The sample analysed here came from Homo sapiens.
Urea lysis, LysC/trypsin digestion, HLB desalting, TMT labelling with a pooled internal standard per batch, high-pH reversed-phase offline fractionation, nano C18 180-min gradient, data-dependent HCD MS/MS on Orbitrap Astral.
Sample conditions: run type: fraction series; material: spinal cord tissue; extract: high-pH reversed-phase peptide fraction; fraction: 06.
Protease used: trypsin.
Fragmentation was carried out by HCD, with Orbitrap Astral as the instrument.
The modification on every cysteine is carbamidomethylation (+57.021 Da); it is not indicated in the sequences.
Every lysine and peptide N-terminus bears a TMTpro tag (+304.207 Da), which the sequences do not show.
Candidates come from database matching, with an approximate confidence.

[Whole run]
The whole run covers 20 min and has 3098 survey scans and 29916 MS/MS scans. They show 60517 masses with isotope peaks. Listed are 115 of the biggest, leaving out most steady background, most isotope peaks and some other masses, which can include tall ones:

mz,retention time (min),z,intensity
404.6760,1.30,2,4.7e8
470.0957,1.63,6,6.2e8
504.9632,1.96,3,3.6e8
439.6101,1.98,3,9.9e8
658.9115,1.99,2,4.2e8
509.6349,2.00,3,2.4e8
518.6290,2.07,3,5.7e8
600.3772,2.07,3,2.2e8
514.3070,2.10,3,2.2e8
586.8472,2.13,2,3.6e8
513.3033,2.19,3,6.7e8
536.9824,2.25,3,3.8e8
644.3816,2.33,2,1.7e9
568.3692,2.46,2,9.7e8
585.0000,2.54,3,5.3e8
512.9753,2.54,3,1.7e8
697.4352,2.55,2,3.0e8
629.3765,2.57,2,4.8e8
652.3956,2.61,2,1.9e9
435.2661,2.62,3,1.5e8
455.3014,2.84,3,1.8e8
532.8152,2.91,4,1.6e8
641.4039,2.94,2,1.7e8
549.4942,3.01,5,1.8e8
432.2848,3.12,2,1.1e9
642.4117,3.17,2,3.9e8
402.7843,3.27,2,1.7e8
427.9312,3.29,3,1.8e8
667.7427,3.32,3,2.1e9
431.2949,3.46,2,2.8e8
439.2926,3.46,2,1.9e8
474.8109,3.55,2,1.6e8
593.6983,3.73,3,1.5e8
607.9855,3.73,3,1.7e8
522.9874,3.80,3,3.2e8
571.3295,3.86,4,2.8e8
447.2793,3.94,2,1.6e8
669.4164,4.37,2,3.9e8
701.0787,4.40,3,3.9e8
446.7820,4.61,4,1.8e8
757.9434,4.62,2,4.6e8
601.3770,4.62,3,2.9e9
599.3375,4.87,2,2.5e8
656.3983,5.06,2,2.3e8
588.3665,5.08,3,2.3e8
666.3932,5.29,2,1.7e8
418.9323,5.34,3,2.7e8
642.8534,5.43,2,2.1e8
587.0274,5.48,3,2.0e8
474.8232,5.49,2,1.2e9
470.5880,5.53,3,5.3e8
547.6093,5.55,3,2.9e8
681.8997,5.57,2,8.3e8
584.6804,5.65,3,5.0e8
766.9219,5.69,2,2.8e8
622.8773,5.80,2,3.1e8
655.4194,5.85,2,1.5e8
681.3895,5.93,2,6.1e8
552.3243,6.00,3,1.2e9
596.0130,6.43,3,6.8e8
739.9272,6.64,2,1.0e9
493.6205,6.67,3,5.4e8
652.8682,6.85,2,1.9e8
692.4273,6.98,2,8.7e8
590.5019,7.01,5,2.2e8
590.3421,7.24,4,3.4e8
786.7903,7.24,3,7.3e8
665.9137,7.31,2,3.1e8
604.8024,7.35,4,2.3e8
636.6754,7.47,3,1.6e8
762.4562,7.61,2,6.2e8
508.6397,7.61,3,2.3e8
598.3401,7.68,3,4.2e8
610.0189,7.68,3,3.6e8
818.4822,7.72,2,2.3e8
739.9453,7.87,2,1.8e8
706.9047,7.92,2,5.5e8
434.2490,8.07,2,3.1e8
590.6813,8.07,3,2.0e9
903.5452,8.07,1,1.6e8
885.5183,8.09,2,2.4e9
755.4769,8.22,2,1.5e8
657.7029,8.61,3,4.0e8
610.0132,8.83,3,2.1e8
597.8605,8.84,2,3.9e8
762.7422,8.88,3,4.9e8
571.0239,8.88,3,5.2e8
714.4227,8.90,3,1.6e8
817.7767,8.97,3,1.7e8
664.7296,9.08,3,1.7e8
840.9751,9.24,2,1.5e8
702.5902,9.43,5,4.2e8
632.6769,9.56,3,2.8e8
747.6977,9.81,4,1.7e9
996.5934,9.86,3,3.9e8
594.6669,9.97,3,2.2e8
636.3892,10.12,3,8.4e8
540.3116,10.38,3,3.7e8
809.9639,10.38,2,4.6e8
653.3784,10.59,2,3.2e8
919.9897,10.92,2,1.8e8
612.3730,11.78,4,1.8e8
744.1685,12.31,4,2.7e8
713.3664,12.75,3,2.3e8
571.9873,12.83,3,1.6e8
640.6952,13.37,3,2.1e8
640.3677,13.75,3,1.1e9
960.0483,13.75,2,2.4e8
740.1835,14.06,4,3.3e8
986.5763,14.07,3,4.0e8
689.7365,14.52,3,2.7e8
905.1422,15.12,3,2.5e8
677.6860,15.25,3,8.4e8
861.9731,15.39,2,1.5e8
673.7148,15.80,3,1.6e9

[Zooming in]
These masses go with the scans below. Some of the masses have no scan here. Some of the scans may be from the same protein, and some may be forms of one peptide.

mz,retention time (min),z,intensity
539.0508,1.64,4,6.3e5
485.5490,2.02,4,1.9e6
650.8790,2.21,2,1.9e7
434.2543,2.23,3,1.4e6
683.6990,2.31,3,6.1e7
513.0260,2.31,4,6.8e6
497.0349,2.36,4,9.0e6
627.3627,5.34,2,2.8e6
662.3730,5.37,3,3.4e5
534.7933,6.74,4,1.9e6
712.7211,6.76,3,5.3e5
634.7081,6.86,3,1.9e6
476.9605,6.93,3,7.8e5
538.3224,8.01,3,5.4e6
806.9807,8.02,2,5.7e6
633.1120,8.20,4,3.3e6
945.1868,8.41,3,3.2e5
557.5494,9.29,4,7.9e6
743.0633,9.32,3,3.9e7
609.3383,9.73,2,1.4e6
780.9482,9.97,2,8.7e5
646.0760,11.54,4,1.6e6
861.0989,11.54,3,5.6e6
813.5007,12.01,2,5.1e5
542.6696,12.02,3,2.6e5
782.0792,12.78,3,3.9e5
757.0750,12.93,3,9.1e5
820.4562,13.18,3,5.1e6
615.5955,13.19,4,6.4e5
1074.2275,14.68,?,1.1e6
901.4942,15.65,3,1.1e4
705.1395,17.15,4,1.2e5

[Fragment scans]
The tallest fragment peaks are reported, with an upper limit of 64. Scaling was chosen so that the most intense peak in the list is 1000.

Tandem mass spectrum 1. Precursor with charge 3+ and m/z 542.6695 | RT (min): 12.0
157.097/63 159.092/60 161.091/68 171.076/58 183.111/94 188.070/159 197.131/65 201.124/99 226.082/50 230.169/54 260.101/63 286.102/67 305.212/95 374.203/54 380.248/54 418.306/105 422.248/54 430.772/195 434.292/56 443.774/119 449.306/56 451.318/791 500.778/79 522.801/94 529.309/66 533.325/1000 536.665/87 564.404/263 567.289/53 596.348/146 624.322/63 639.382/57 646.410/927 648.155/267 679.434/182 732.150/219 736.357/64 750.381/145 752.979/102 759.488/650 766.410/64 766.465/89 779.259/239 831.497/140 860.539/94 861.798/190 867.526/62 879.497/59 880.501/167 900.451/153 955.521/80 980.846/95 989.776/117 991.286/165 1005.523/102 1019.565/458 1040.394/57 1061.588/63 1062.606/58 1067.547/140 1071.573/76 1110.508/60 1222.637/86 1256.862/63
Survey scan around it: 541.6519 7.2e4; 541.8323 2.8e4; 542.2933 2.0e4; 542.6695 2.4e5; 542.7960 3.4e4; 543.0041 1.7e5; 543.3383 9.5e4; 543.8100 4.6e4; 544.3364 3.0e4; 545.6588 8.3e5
Fragment ions:
y1 +K 451.318
y2 +L 564.404
y3 +D 679.434
y4 +S 766.465
y5 +T 867.526
b1 +L 418.306
b2 +D 533.325
b3 +L 646.410
b4 +I 759.488
b5 +T 860.539
b7 +SD 1062.606
y1-NH3 434.292
y8-NH3 2+ 596.348
precursor-H2O 3+ 536.665
intact tag 305.212
Candidates:
- LDLITSDLK | 99%
Source protein: Microtubule-actin cross-linking factor 1, isoforms 1/2/3/4/5 (MACF1, Q9UPN3)

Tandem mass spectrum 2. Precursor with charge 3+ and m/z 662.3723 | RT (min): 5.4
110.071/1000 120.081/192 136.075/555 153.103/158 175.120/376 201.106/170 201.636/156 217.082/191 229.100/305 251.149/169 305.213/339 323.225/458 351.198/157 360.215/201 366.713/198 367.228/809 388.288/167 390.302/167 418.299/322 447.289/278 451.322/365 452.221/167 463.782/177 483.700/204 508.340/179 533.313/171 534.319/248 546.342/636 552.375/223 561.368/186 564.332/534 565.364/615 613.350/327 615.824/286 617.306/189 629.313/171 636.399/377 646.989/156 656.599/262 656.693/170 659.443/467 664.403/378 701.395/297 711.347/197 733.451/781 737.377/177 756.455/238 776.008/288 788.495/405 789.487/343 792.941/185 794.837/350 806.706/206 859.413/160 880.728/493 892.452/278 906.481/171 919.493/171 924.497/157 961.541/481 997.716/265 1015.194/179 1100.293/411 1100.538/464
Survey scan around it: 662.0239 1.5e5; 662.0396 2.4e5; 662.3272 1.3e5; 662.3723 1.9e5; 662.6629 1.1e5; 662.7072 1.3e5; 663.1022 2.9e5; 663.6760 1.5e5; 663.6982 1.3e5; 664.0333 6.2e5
Fragment ions:
y1 +K 451.322
y2 +G 508.340
y3 +G 565.364
y4 +A 636.399
y5 +P 733.451
y5 2+ 367.228
y7 +PM 961.541
b3 +SAT 564.332
b7 924.497
b7-H2O 906.481
intact tag 305.213
Candidates:
- SATVSSSVPMPAGGK as its M+1 isotope | 99%
Source protein: Spermatogenesis-associated protein 20 (SPATA20, Q8TB22)

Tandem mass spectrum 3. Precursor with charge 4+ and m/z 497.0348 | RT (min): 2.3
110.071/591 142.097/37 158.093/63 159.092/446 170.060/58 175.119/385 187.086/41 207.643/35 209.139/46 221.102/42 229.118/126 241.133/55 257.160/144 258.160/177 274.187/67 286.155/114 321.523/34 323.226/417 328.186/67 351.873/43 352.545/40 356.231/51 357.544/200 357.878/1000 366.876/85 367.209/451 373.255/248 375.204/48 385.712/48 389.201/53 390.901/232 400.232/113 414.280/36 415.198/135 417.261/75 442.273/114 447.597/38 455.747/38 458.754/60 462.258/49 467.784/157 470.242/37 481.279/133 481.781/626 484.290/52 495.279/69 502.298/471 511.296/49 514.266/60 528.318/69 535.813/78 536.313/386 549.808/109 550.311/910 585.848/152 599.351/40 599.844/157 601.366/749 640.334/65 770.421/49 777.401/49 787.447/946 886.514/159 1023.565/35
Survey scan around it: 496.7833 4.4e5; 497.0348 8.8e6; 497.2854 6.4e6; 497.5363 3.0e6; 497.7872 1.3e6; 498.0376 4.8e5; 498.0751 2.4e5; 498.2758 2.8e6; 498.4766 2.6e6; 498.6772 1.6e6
Fragment ions: nothing assigned
Candidates: unknown

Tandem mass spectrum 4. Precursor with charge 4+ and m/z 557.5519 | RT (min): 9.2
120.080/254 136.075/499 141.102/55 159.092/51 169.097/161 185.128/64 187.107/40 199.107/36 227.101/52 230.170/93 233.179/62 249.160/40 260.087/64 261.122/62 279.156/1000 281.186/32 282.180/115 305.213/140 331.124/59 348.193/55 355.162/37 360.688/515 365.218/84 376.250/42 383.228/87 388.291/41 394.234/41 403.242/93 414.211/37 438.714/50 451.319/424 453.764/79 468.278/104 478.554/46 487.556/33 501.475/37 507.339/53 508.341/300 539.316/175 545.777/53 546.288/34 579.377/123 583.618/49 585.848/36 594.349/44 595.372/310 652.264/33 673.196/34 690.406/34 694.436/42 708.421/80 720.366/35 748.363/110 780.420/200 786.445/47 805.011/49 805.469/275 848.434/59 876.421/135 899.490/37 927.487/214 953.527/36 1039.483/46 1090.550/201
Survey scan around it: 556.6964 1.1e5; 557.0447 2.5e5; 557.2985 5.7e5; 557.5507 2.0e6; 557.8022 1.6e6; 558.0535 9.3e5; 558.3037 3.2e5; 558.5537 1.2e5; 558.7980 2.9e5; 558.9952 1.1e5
Fragment ions:
y1 +K 451.319
y2 +G 508.341
y3 +S 595.372
y4 +V 694.436
y7 +SGD 953.527
b1 +Y 468.278
b2 +A 539.316
b5 +PSG 780.420
b6 +F 927.487
b7 +Y 1090.550
a6 899.490
int. SGD 260.087
int. ASGD 331.124
int. YIA 348.193
immonium F 120.080
immonium Y 136.075
intact tag 305.213
Candidates:
- YAPSGFYIASGDVSGK | 99%
Source protein: WD repeat-containing protein 1 (WDR1, O75083)

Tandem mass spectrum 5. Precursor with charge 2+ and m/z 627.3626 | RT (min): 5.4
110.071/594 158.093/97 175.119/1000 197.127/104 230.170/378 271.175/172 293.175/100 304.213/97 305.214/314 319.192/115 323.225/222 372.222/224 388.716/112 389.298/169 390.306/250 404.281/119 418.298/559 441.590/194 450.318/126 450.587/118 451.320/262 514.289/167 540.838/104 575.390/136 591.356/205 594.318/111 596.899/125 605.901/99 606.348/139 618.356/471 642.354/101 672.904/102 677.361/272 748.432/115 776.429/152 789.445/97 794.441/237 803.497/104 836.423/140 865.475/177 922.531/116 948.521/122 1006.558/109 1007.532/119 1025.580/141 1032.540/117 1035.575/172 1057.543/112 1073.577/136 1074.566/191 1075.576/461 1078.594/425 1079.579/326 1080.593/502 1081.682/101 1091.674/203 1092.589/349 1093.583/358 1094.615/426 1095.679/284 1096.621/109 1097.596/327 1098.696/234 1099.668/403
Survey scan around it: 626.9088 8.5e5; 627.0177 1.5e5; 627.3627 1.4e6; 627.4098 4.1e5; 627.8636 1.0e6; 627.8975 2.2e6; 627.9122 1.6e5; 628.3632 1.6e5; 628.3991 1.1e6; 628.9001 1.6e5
Fragment ions:
y1 +R 175.119
b3 +AM(ox)A 594.318
b5 +TV 794.441
y1-NH3 158.093
y2-NH3 271.175
b4-H2O 677.361
b5-H2O 776.429
b7-H2O 948.521
precursor-H2O 2+ 618.356
intact tag 305.214
Candidates:
- AM(ox)ATVTALR | 55%
Source protein: Fructose-bisphosphate aldolase A (ALDOA, P04075) (or a close relative), if the peptide is right

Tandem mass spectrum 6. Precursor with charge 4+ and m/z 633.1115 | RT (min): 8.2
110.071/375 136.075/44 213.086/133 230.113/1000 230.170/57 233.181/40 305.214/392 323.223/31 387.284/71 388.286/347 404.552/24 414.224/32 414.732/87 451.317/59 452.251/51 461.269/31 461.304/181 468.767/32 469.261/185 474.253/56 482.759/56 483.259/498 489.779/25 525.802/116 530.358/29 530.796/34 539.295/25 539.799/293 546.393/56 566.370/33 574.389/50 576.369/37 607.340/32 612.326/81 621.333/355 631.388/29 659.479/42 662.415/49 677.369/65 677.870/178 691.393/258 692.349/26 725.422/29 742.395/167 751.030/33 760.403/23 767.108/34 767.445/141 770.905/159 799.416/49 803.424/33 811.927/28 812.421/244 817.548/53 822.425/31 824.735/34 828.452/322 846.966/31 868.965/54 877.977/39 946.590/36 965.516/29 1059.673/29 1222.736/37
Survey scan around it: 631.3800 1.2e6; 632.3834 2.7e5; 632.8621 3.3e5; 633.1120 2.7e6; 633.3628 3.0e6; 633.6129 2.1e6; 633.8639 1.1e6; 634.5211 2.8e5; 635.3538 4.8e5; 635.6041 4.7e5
Fragment ions:
y2 +PN 230.113
y3 +K 662.415
b3 +ALS 576.369
b4 +D 691.393
b5 +H 828.452
b5 2+ 414.732
b6 +H 965.516
b6 2+ 483.259
b7 2+ +I 539.799
b8 2+ +Y 621.333
b9 2+ +L 677.870
b9 3+ 452.251
b10 2+ +E 742.395
b11 2+ +G 770.905
b13 2+ +TL 877.977
b15 3+ +LK 767.445
y2-NH3 213.086
b6-H2O 2+ 474.253
b7-H2O 2+ 530.796
b8-H2O 2+ 612.326
b12-H2O 2+ 812.421
b13-H2O 2+ 868.965
int. KP 530.358
int. LK 546.393
int. LLK 659.479
immonium H 110.071
immonium Y 136.075
intact tag 305.214
Candidates:
- ALSDHHIYLEGTLLKPN | 99%
Source protein: Fructose-bisphosphate aldolase A (ALDOA, P04075)

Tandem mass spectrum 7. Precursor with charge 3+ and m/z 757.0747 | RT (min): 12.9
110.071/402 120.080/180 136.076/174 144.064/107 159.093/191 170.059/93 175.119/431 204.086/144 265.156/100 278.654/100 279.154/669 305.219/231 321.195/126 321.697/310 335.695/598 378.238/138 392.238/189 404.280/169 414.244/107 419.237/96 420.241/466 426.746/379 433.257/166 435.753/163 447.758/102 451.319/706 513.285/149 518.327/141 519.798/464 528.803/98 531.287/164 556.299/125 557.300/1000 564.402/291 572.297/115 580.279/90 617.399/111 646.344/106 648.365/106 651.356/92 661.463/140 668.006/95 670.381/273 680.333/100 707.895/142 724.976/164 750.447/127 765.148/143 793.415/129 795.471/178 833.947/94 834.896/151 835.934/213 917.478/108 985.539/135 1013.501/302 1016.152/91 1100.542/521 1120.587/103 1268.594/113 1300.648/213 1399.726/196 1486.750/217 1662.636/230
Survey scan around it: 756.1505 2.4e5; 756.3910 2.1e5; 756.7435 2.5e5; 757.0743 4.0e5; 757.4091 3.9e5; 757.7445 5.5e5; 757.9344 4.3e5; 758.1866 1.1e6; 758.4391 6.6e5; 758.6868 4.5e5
Fragment ions:
y1 +R 175.119
y5 680.333
y6 +I 793.415
y8 +GY 1013.501
y9 +S 1100.542
y11 +SL 1300.648
y12 +V 1399.726
y13 +S 1486.750
b1 +D 420.241
b2 +H 557.300
b2 2+ 279.154
b3 +L 670.381
b3 2+ 335.695
b4 2+ +L 392.238
b5 2+ +S 435.753
b7 2+ +VS 528.803
b5-H2O 2+ 426.746
b7-H2O 2+ 519.798
b10-H2O 2+ 648.365
immonium H 110.071
immonium Y 136.076
Candidates:
- DHLLSVSLSGYINYLDR | 99%
Source protein: WD repeat-containing protein 1 (WDR1, O75083)

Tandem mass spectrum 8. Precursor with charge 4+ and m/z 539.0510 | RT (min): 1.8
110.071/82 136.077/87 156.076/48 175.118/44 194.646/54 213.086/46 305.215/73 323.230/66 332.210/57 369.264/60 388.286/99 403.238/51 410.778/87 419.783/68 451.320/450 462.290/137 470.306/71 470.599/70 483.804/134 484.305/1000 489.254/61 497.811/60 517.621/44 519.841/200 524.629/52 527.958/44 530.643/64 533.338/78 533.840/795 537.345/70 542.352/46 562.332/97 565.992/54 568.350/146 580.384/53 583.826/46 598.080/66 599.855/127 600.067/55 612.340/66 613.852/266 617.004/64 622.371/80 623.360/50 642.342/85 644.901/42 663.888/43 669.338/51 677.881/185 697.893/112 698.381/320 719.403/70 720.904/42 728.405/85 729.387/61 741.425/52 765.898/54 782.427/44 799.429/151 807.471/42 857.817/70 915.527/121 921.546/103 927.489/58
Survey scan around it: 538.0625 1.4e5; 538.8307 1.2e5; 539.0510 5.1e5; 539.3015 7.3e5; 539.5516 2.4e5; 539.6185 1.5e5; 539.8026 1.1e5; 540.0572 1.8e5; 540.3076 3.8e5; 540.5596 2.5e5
Fragment ions:
y1 +K 451.320
y3 +CS 698.381
y4 +T 799.429
y5 +Q 927.489
b1 2+ +K 369.264
b2 2+ +T 419.783
b3 2+ +E 484.305
b4 2+ +V 533.840
b5 2+ +C 613.852
b6 2+ +Q 677.881
b7 2+ +T 728.405
b2-H2O 2+ 410.778
b7-H2O 2+ 719.403
intact tag 305.215
Candidates:
- KTEVCQTCSK | 99%
Source protein: Pre-mRNA-splicing factor RBM22 (RBM22, Q9NW64)

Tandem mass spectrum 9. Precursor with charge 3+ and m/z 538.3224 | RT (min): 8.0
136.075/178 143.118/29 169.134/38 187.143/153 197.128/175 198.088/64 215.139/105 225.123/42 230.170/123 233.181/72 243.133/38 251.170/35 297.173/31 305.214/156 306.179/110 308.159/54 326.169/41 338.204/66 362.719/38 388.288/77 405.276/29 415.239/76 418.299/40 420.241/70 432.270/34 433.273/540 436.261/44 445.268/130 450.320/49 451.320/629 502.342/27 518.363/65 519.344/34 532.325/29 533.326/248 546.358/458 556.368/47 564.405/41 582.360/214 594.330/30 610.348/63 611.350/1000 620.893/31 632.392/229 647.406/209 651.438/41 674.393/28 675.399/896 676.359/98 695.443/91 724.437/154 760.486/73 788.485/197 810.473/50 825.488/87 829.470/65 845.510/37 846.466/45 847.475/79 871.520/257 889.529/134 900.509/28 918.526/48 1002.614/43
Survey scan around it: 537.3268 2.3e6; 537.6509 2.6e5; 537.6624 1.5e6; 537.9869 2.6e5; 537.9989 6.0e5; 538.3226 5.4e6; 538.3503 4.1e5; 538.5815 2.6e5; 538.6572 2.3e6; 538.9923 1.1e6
Fragment ions:
y1 +K 451.320
y2 +C 611.350
y2 2+ 306.179
y3 +I 724.437
y3 2+ 362.719
y4 +T 825.488
b1 +Q 433.273
b2 +I 546.358
b3 +E 675.399
b4 +I 788.485
b5 +T 889.529
b6 +I 1002.614
y2-NH3 594.330
b5-H2O 871.520
a1 405.276
a2 518.363
a3 647.406
a4 760.486
precursor-H2O 3+ 532.325
int. IT-CO 187.143
int. IT-H2O 197.128
int. IT 215.139
int. IE-H2O 225.123
int. IE 243.133
intact tag 305.214
Candidates:
- QIEITICK | 99%
Source protein: Microtubule-actin cross-linking factor 1, isoforms 1/2/3/4/5 (MACF1, Q9UPN3)

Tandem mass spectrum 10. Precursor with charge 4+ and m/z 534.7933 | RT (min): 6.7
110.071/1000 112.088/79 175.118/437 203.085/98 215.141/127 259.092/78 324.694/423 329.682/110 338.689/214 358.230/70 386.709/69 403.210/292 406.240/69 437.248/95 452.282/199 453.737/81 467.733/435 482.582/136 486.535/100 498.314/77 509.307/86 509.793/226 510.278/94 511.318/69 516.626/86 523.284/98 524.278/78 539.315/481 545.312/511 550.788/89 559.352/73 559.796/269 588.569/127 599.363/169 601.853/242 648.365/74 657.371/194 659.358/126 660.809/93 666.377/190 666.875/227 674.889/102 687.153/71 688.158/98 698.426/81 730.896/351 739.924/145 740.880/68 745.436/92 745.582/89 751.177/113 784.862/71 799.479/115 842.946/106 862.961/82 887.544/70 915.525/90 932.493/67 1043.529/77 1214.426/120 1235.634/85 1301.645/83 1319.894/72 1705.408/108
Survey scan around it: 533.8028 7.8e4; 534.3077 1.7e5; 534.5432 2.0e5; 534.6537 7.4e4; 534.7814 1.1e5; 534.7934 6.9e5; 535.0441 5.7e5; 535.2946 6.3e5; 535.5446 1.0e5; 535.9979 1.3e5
Fragment ions:
y1 +R 175.118
y6 2+ 358.230
y8 +AT 887.544
y9 2+ +M 509.793
y10 2+ +A 545.312
y11 2+ +I 601.853
y12 2+ +E 666.377
y13 2+ +E 730.896
y15 2+ +SH 842.946
b1 +F 452.282
b2 +S 539.315
b3 2+ +H 338.689
b4 2+ +E 403.210
b5 2+ +E 467.733
b6 2+ +I 524.278
b7 2+ +A 559.796
y4-NH3 498.314
y5-NH3 599.363
y6-NH3 698.426
y7-NH3 799.479
y12-H2O 2+ 657.371
b3-H2O 2+ 329.682
b7-H2O 2+ 550.788
a2 511.318
int. AM 203.085
int. EE 259.092
immonium H 110.071
y12 2+ 13C 666.875
Candidates:
- FSHEEIAMATVTALRR | 99%
Source protein: Fructose-bisphosphate aldolase A (ALDOA, P04075)

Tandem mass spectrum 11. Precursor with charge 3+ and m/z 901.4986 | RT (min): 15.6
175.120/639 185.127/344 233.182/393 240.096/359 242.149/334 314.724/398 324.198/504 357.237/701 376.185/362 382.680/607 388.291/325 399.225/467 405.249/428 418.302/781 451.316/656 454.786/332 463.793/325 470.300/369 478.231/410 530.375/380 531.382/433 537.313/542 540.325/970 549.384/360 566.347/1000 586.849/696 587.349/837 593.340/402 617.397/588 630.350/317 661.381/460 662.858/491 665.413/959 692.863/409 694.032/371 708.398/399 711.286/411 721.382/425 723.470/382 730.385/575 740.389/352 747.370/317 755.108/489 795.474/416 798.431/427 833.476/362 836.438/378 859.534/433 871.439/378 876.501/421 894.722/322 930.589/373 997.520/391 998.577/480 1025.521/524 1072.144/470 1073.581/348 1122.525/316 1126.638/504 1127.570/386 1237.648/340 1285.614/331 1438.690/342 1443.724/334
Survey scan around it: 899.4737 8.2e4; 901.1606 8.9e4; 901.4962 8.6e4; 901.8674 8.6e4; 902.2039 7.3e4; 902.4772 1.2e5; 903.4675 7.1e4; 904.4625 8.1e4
Fragment ions: nothing assigned
Candidates: no reliable match

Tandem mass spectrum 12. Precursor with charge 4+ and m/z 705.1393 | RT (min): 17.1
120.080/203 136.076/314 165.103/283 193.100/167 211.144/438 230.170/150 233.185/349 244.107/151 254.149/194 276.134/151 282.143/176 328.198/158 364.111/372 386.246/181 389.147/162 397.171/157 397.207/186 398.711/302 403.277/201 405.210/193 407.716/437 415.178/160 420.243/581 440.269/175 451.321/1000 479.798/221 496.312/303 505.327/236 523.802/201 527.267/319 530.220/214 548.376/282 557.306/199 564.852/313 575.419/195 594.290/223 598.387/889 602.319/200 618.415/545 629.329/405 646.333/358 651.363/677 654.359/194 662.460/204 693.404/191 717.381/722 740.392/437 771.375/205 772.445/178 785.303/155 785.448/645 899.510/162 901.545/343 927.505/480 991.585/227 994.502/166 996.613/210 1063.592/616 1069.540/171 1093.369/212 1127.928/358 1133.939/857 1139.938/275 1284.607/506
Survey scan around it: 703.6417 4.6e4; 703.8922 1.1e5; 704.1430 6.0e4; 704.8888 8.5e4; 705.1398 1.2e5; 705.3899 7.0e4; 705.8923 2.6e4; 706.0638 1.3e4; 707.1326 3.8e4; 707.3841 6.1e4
Fragment ions:
y1 +K 451.321
y2 +F 598.387
y6 996.613
b1 +D 420.243
b3 +PE 646.333
b4 +A 717.381
b6 +PI 927.505
y5-H2O 2+ 440.269
immonium F 120.080
immonium Y 136.076
Candidates:
- DPEAPIFQVADYGIVADLFK as its M+1 isotope | 90%
Source protein: Electron transfer flavoprotein subunit alpha, mitochondrial (ETFA, P13804)

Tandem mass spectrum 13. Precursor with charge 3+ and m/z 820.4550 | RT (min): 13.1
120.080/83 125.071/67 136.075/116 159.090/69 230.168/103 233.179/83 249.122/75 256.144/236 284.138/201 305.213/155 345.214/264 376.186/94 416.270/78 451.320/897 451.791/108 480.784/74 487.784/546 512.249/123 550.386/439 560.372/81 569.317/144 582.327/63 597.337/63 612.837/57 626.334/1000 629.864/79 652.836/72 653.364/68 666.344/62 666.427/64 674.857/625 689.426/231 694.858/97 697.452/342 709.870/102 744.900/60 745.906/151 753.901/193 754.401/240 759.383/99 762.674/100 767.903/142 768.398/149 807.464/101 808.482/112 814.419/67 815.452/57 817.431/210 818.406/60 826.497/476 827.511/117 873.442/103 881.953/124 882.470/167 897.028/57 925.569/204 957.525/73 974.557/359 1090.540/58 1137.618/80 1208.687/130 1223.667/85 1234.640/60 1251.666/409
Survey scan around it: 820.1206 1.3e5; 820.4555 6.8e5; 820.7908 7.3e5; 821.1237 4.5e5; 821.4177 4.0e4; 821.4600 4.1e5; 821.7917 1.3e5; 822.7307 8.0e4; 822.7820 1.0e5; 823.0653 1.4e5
Fragment ions:
y1 +K 451.320
y2 +V 550.386
y3 +F 697.452
y4 +E 826.497
y5 +V 925.569
y7 +PW 1208.687
b3 +RLD 689.426
b3 2+ 345.214
b6 +GID 974.557
b6 2+ 487.784
b7 +Y 1137.618
b7 2+ 569.317
b8 +N 1251.666
b8 2+ 626.334
b9 2+ +P 674.857
b10 2+ +W 767.903
b11 2+ +V 817.431
b12 2+ +E 881.953
y4-H2O 808.482
y8-NH3 2+ 653.364
b6-NH3 957.525
b8-NH3 1234.640
b9-NH3 2+ 666.344
b10-NH3 2+ 759.383
b12-NH3 2+ 873.442
a8 1223.667
int. PW-CO 256.144
int. PW 284.138
int. VEF 376.186
int. PWVE 512.249
immonium F 120.080
immonium Y 136.075
immonium W 159.090
intact tag 305.213
b10 2+ 13C 768.398
Candidates:
- RLDGIDYNPWVEFVK | 99%
Source protein: Kynurenine--oxoglutarate transaminase 1 (KYAT1, Q16773)

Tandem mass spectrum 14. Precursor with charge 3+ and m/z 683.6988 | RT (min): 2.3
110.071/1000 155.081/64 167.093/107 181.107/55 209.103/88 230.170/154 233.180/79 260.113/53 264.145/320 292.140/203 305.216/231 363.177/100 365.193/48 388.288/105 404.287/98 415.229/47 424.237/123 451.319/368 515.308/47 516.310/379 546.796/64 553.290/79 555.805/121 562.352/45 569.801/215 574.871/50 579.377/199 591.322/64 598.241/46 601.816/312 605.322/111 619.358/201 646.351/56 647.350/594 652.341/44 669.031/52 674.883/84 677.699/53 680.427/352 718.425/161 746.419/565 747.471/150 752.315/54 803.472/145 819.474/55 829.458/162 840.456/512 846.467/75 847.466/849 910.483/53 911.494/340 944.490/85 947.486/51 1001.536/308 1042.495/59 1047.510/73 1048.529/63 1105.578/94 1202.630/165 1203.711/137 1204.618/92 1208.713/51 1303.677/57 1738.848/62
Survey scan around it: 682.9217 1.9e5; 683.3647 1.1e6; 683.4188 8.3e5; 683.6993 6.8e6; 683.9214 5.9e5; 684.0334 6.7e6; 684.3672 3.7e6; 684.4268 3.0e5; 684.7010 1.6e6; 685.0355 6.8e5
Fragment ions:
y1 +K 451.319
y2 +Q 579.377
y3 +T 680.427
y4 +C 840.456
y5 +A 911.494
y7 +GH 1105.578
y7 2+ 553.290
y8 +P 1202.630
y8 2+ 601.816
y9 +T 1303.677
y9 2+ 652.341
b2 +PN 516.310
b3 +M 647.350
b4 +V 746.419
b5 +T 847.466
b7 +PG 1001.536
b8 2+ +H 569.801
b9 2+ +A 605.322
y2-NH3 562.352
b5-H2O 829.458
a3 619.358
a4 718.425
a5 819.474
precursor-H2O 3+ 677.699
int. PG 155.081
int. HA-CO 181.107
int. HA 209.103
int. PGH 292.140
int. PGHA 363.177
immonium H 110.071
intact tag 305.216
Candidates:
- PNMVTPGHACTQK | 99%
Source protein: Fructose-bisphosphate aldolase A (ALDOA, P04075)

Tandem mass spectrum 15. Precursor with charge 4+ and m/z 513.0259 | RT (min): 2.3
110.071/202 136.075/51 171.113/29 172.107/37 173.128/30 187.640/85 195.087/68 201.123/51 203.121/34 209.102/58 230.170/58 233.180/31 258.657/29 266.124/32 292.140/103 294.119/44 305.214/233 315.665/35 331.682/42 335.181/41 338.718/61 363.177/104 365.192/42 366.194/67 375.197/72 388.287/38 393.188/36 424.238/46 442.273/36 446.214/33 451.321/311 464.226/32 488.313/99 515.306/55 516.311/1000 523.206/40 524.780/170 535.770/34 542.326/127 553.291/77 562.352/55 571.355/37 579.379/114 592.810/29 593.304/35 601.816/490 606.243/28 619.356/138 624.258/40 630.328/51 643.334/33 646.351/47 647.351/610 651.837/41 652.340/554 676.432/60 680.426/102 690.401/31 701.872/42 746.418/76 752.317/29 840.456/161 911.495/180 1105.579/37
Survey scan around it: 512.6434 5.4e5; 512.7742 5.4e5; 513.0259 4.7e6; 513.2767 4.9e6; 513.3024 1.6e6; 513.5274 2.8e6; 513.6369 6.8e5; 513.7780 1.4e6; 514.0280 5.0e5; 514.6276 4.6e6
Same neutral mass as scan 14, in a different charge state and at about the same time. The peaks in common include that scan's y2, y3, y4, y5, y7, y7 2+, y8 2+ and y9 2+.
Fragment ions:
y1 +K 451.321
y2 +Q 579.379
y3 +T 680.426
y4 +C 840.456
y5 +A 911.495
y6 2+ +H 524.780
y7 +G 1105.579
y7 2+ 553.291
y8 2+ +P 601.816
y9 2+ +T 652.340
y10 2+ +V 701.872
b2 +PN 516.311
b3 +M 647.351
b4 +V 746.418
y2-NH3 562.352
y8-H2O 2+ 592.810
y8-NH3 2+ 593.304
y9-H2O 2+ 643.334
b3-NH3 630.328
a2 488.313
a3 619.356
int. VT-CO 173.128
int. GH 195.087
int. VT 201.123
int. HA 209.102
int. GHA 266.124
int. PGH 292.140
int. PGHA 363.177
int. TPGH 393.188
int. PGHAC 523.206
int. PGHACT 624.258
immonium H 110.071
intact tag 305.214
Candidates:
- PNMVTPGHACTQK | 99%
Source protein: Fructose-bisphosphate aldolase A (ALDOA, P04075)

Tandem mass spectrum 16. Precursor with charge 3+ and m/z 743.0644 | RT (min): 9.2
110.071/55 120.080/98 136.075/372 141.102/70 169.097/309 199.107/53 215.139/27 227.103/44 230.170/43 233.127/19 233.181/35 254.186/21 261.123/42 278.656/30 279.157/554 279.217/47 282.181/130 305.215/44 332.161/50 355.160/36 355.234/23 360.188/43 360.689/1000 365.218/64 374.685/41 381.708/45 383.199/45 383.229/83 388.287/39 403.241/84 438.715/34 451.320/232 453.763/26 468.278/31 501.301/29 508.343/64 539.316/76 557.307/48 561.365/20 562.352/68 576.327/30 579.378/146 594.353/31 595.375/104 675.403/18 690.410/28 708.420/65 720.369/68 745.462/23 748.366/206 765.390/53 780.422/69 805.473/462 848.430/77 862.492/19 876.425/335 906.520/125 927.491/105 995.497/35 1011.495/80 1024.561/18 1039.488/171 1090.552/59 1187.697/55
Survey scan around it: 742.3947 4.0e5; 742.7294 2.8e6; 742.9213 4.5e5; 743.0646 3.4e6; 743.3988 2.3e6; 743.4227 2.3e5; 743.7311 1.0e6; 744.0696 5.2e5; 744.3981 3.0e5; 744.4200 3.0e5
Same neutral mass as scan 4, at another charge and at about the same time. The peaks in common include that scan's b1, b2, b5, b6, b7, y1, y2 and y3.
Fragment ions:
y1 +K 451.320
y2 +G 508.343
y3 +S 595.375
y8 1024.561
b1 +Y 468.278
b2 +A 539.316
b5 +PSG 780.422
b6 +F 927.491
b7 +Y 1090.552
immonium F 120.080
immonium Y 136.075
intact tag 305.215
Candidates:
- YAPSGFYIASGDVSGK | 99%
Source protein: WD repeat-containing protein 1 (WDR1, O75083)

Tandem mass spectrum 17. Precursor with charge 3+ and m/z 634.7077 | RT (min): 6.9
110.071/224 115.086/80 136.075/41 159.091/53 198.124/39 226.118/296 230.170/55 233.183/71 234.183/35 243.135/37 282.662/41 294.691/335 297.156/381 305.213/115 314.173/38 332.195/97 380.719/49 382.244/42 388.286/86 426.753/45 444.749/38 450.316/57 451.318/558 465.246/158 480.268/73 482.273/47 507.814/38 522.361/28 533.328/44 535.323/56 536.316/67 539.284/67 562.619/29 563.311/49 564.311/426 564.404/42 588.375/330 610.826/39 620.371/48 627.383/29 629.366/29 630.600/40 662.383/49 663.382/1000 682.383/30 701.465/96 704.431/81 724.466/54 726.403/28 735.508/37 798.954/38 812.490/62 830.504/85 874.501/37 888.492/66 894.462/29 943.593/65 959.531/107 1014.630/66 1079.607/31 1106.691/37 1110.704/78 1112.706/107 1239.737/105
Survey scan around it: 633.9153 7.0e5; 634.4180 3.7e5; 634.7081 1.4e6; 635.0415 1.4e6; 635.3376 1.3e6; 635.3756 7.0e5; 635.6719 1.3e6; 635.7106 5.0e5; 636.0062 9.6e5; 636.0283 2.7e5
Fragment ions:
y1 +K 451.318
y2 +H 588.375
y2 2+ 294.691
y3 +L 701.465
y4 +E 830.504
y5 +I 943.593
y6 +A 1014.630
y6 2+ 507.814
y8 +PQ 1239.737
y8 2+ 620.371
b1 +C 465.246
b2 +V 564.311
b3 +V 663.382
b5 +PQ 888.492
b6 +A 959.531
b10 2+ 726.403
y4-H2O 812.490
a2 536.316
int. PQ-CO 198.124
int. PQ 226.118
int. IE 243.135
int. PQA 297.156
int. AIE 314.173
int. PQAIE 539.284
immonium H 110.071
intact tag 305.213
Candidates:
- CVVPQAIELHK | 99%
Source protein: Secretion-regulating guanine nucleotide exchange factor (SERGEF, Q9UGK8)

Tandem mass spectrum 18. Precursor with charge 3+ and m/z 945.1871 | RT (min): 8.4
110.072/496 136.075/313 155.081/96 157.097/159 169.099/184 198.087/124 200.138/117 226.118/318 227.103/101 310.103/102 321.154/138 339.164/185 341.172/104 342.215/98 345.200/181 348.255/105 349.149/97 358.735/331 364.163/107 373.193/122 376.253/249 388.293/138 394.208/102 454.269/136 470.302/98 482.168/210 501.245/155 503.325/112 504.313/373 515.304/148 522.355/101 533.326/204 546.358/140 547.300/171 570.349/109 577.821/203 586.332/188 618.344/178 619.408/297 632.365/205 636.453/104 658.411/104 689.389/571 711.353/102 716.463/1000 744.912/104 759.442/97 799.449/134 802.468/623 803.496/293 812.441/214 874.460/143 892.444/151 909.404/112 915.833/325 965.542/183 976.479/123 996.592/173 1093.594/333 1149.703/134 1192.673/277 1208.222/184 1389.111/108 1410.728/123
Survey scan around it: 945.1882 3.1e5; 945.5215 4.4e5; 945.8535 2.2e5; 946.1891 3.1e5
Fragment ions:
y2 +AK 522.355
y3 +P 619.408
y4 +P 716.463
y4 2+ 358.735
y5 +S 803.496
b1 +A 376.253
b2 +Q 504.313
b3 +Q 632.365
b4 +G 689.389
b5 +L 802.468
b6 +Y 965.542
b7 +Q 1093.594
b8 +V 1192.673
y13-H2O 2+ 812.441
a1 348.255
int. PG 155.081
int. PQ 226.118
int. PGPS 339.164
int. PQFQ 501.245
immonium Y 136.075
Candidates:
- AQQGLYQVPGPSPQFQSPPAK | 99%
Source protein: Breast cancer anti-estrogen resistance protein 1 (BCAR1, P56945)

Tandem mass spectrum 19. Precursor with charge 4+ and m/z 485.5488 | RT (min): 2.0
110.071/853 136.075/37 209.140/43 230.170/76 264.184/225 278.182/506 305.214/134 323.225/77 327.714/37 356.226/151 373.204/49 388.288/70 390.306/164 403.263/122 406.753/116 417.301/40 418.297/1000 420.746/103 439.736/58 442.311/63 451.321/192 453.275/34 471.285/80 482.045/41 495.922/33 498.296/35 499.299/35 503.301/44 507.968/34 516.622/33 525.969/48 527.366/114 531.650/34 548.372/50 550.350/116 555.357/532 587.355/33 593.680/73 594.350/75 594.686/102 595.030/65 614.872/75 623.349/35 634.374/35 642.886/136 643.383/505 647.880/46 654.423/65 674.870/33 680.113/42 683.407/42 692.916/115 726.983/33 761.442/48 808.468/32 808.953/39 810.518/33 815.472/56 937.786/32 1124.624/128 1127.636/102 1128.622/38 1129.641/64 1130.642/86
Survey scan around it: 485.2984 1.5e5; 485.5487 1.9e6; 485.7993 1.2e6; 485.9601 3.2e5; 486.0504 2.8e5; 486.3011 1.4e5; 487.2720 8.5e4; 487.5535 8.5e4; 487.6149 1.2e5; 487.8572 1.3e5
Fragment ions:
y1 +K 451.321
y2 2+ +K 442.311
y4 2+ +ES 550.350
y5 2+ +E 614.872
y6 2+ +G 643.383
y7 2+ +V 692.916
y8 2+ +H 761.442
y8 3+ 507.968
b1 +L 418.297
b2 +H 555.357
b2 2+ 278.182
b3 +V 654.423
b3 2+ 327.714
b4 2+ +G 356.226
b5 2+ +E 420.746
y6-H2O 2+ 634.374
a1 390.306
a2 527.366
immonium H 110.071
intact tag 305.214
Candidates:
- LHVGEESKK | 99%
Source protein: Phosphatidylinositol 5-phosphate 4-kinase type-2 beta (PIP4K2B, P78356)

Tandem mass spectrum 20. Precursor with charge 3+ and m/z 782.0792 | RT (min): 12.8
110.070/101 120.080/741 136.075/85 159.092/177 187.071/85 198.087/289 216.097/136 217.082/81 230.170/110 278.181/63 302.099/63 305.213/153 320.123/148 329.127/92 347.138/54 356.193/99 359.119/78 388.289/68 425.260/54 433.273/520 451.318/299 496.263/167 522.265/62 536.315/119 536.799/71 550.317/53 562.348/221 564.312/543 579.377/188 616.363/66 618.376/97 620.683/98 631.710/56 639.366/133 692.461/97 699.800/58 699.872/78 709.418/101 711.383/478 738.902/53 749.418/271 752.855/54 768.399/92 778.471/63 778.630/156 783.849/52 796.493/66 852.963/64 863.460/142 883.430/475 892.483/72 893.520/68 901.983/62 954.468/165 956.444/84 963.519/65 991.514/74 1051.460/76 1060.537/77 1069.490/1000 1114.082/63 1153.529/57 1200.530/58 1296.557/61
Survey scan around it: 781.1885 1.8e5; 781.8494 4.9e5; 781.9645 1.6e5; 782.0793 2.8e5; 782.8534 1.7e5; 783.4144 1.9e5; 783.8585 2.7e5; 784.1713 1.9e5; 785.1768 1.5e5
Fragment ions:
y1 +K 451.318
y2 +Q 579.377
y3 +L 692.461
b3 +LEA 618.376
b4 +M 749.418
b5 +N 863.460
b6 +Q 991.514
y2-NH3 562.348
a6 963.519
immonium W 159.092
intact tag 305.213
Candidates:
- LEAMNQCWESVLQK | 99%
Source protein: Microtubule-actin cross-linking factor 1, isoforms 1/2/3/4/5 (MACF1, Q9UPN3)

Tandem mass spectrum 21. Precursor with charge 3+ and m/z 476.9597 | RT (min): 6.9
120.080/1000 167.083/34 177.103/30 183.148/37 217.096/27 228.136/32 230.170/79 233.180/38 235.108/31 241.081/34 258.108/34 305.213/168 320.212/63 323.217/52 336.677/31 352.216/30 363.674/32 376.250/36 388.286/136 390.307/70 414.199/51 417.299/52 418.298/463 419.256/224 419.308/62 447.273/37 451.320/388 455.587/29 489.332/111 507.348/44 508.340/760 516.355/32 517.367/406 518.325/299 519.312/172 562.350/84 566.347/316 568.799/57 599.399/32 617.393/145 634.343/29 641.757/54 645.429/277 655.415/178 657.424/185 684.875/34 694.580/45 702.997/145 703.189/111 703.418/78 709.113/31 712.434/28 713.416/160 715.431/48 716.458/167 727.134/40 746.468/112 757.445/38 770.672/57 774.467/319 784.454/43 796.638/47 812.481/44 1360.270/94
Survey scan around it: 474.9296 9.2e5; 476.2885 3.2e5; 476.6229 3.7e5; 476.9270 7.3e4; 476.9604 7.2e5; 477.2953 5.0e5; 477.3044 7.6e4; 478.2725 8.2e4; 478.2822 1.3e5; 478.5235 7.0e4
Fragment ions:
y1 +K 451.320
y2 +G 508.340
y3 +F 655.415
y4 +E 784.454
b1 +I 418.298
b2 +V 517.367
b3 +Q 645.429
b4 +E 774.467
b4-NH3 757.445
a1 390.307
a4 746.468
int. VQ 228.136
int. QE 258.108
immonium F 120.080
intact tag 305.213
Candidates:
- IVQEFGK | 95%
Source protein: STAM-binding protein (STAMBP, O95630)

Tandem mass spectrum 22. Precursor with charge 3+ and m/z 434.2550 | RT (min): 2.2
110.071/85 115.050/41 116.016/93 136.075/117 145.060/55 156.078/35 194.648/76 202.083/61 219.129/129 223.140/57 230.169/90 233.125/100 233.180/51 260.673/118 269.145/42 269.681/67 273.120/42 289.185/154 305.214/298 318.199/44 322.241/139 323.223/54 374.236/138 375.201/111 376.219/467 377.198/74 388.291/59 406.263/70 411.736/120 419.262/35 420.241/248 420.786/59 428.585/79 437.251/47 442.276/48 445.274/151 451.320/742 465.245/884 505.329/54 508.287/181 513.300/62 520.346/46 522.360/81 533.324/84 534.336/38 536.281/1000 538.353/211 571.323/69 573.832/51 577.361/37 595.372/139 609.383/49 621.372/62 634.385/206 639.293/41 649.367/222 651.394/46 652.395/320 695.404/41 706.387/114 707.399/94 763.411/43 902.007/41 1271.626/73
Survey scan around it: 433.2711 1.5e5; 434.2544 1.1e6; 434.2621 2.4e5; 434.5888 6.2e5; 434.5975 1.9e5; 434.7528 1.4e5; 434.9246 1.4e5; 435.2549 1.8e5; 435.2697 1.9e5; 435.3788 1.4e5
Fragment ions:
y1 +K 451.320
y2 +S 538.353
y2 2+ 269.681
y3 +G 595.372
y4 +G 652.395
b1 +C 465.245
b2 +A 536.281
b3 +L 649.367
b4 +G 706.387
b5 +G 763.411
y2-H2O 520.346
y2-H2O 2+ 260.673
y3-H2O 577.361
y3-H2O 2+ 289.185
y4-H2O 634.385
y5-H2O 2+ 374.236
a1 437.251
a2 508.287
a3 621.372
precursor-NH3 3+ 428.585
int. GG 115.050
int. GS 145.060
int. GGS 202.083
intact tag 305.214
Candidates:
- CALGGSK | 99%
Source protein: WD repeat-containing protein 1 (WDR1, O75083)

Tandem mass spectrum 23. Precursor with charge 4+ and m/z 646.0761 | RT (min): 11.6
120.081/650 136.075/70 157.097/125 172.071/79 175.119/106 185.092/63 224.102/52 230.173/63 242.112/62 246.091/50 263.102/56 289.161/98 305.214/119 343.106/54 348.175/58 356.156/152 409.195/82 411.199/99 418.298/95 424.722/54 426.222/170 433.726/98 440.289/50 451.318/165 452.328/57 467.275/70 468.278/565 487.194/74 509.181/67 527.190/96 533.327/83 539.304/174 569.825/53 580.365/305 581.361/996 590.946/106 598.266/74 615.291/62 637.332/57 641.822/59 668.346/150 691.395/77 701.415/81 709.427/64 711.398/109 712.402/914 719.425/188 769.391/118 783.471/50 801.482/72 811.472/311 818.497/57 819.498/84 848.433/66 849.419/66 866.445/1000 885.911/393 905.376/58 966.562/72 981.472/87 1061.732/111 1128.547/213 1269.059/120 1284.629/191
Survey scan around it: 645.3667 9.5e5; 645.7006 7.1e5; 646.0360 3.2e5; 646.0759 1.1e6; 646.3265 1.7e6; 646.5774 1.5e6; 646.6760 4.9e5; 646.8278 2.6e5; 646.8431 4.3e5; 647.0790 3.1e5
Fragment ions:
y1 +R 175.119
y2 +N 289.161
y3 +H 426.222
y4 +I 539.304
y5 +E 668.346
y6 +T 769.391
y7 +P 866.445
y7 2+ 433.726
y8 +D 981.472
y9 +F 1128.547
y11 +GV 1284.629
y16 2+ 885.911
y16 3+ 590.946
b1 +Y 468.278
b2 +I 581.361
b3 +M 712.402
b4 +V 811.472
y3-NH3 409.195
y7-H2O 848.433
y7-NH3 849.419
y7-H2O 2+ 424.722
a4 783.471
precursor-NH3 4+ 641.822
int. GV 157.097
int. GN 172.071
int. PS 185.092
int. PSG-H2O 224.102
int. PSG 242.112
int. NM 246.091
int. FD 263.102
int. PSGN 356.156
int. PSGNM 487.194
immonium F 120.081
immonium Y 136.075
intact tag 305.214
Candidates:
- YIMVPSGNMGVFDPTEIHNR | 99%
Source protein: Protein cornichon homolog 4 (CNIH4, Q9P003)

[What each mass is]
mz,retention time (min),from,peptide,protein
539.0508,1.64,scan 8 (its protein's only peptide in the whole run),KTEVCQTCSK,RBM22 (rests on one peptide)
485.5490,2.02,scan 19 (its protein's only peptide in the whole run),LHVGEESKK,PIP4K2B (rests on one peptide)
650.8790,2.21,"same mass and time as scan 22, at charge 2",CALGGSK,WDR1
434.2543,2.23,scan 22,CALGGSK,WDR1
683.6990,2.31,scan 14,PNMVTPGHACTQK,ALDOA
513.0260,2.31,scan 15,PNMVTPGHACTQK,ALDOA
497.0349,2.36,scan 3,unlabelled,-
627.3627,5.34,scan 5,AM(ox)ATVTALR (uncertain),"ALDOA (or a close relative), if the peptide is right"
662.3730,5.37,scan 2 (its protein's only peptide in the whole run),SATVSSSVPMPAGGK as its M+1 isotope,SPATA20 (rests on one peptide)
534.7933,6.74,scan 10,FSHEEIAMATVTALRR,ALDOA
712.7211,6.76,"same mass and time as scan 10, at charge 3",FSHEEIAMATVTALRR,ALDOA
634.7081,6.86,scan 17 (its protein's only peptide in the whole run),CVVPQAIELHK,SERGEF (rests on one peptide)
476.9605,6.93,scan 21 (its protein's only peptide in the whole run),IVQEFGK,STAMBP (rests on one peptide)
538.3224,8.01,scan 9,QIEITICK,MACF1
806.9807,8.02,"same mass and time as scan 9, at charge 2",QIEITICK,MACF1
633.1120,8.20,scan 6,ALSDHHIYLEGTLLKPN,ALDOA
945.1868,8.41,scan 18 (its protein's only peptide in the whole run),AQQGLYQVPGPSPQFQSPPAK,BCAR1 (rests on one peptide)
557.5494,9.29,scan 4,YAPSGFYIASGDVSGK,WDR1
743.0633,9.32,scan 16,YAPSGFYIASGDVSGK,WDR1
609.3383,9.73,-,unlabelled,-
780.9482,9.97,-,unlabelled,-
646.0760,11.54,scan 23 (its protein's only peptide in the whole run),YIMVPSGNMGVFDPTEIHNR,CNIH4 (rests on one peptide)
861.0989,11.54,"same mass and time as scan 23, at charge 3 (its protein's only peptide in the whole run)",YIMVPSGNMGVFDPTEIHNR,CNIH4 (rests on one peptide)
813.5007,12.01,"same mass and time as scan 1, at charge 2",LDLITSDLK,MACF1
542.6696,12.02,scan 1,LDLITSDLK,MACF1
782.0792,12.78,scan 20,LEAMNQCWESVLQK,MACF1
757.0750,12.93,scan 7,DHLLSVSLSGYINYLDR,WDR1
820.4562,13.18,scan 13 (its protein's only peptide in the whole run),RLDGIDYNPWVEFVK,KYAT1 (rests on one peptide)
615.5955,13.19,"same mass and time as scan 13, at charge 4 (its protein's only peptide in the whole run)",RLDGIDYNPWVEFVK,KYAT1 (rests on one peptide)
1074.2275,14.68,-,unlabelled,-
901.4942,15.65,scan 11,unlabelled,-
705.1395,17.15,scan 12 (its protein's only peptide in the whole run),DPEAPIFQVADYGIVADLFK as its M+1 isotope,ETFA (rests on one peptide)

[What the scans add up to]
- Scans 1, 9 and 20: 3 peptides of Microtubule-actin cross-linking factor 1, isoforms 1/2/3/4/5 (MACF1, Q9UPN3). These scans cover residues 881-888, 2568-2576 and 6306-6319 of its 7388 residues.
- Scans 4, 7, 16 and 22: 3 peptides of WD repeat-containing protein 1 (WDR1, O75083). These scans cover residues 66-81, 225-231 and 290-306 of its 606 residues.
- Scans 6, 10, 14 and 15: 3 peptides of Fructose-bisphosphate aldolase A (ALDOA, P04075). These scans cover residues 216-259 of its 364 residues. Scan 5 may belong here too.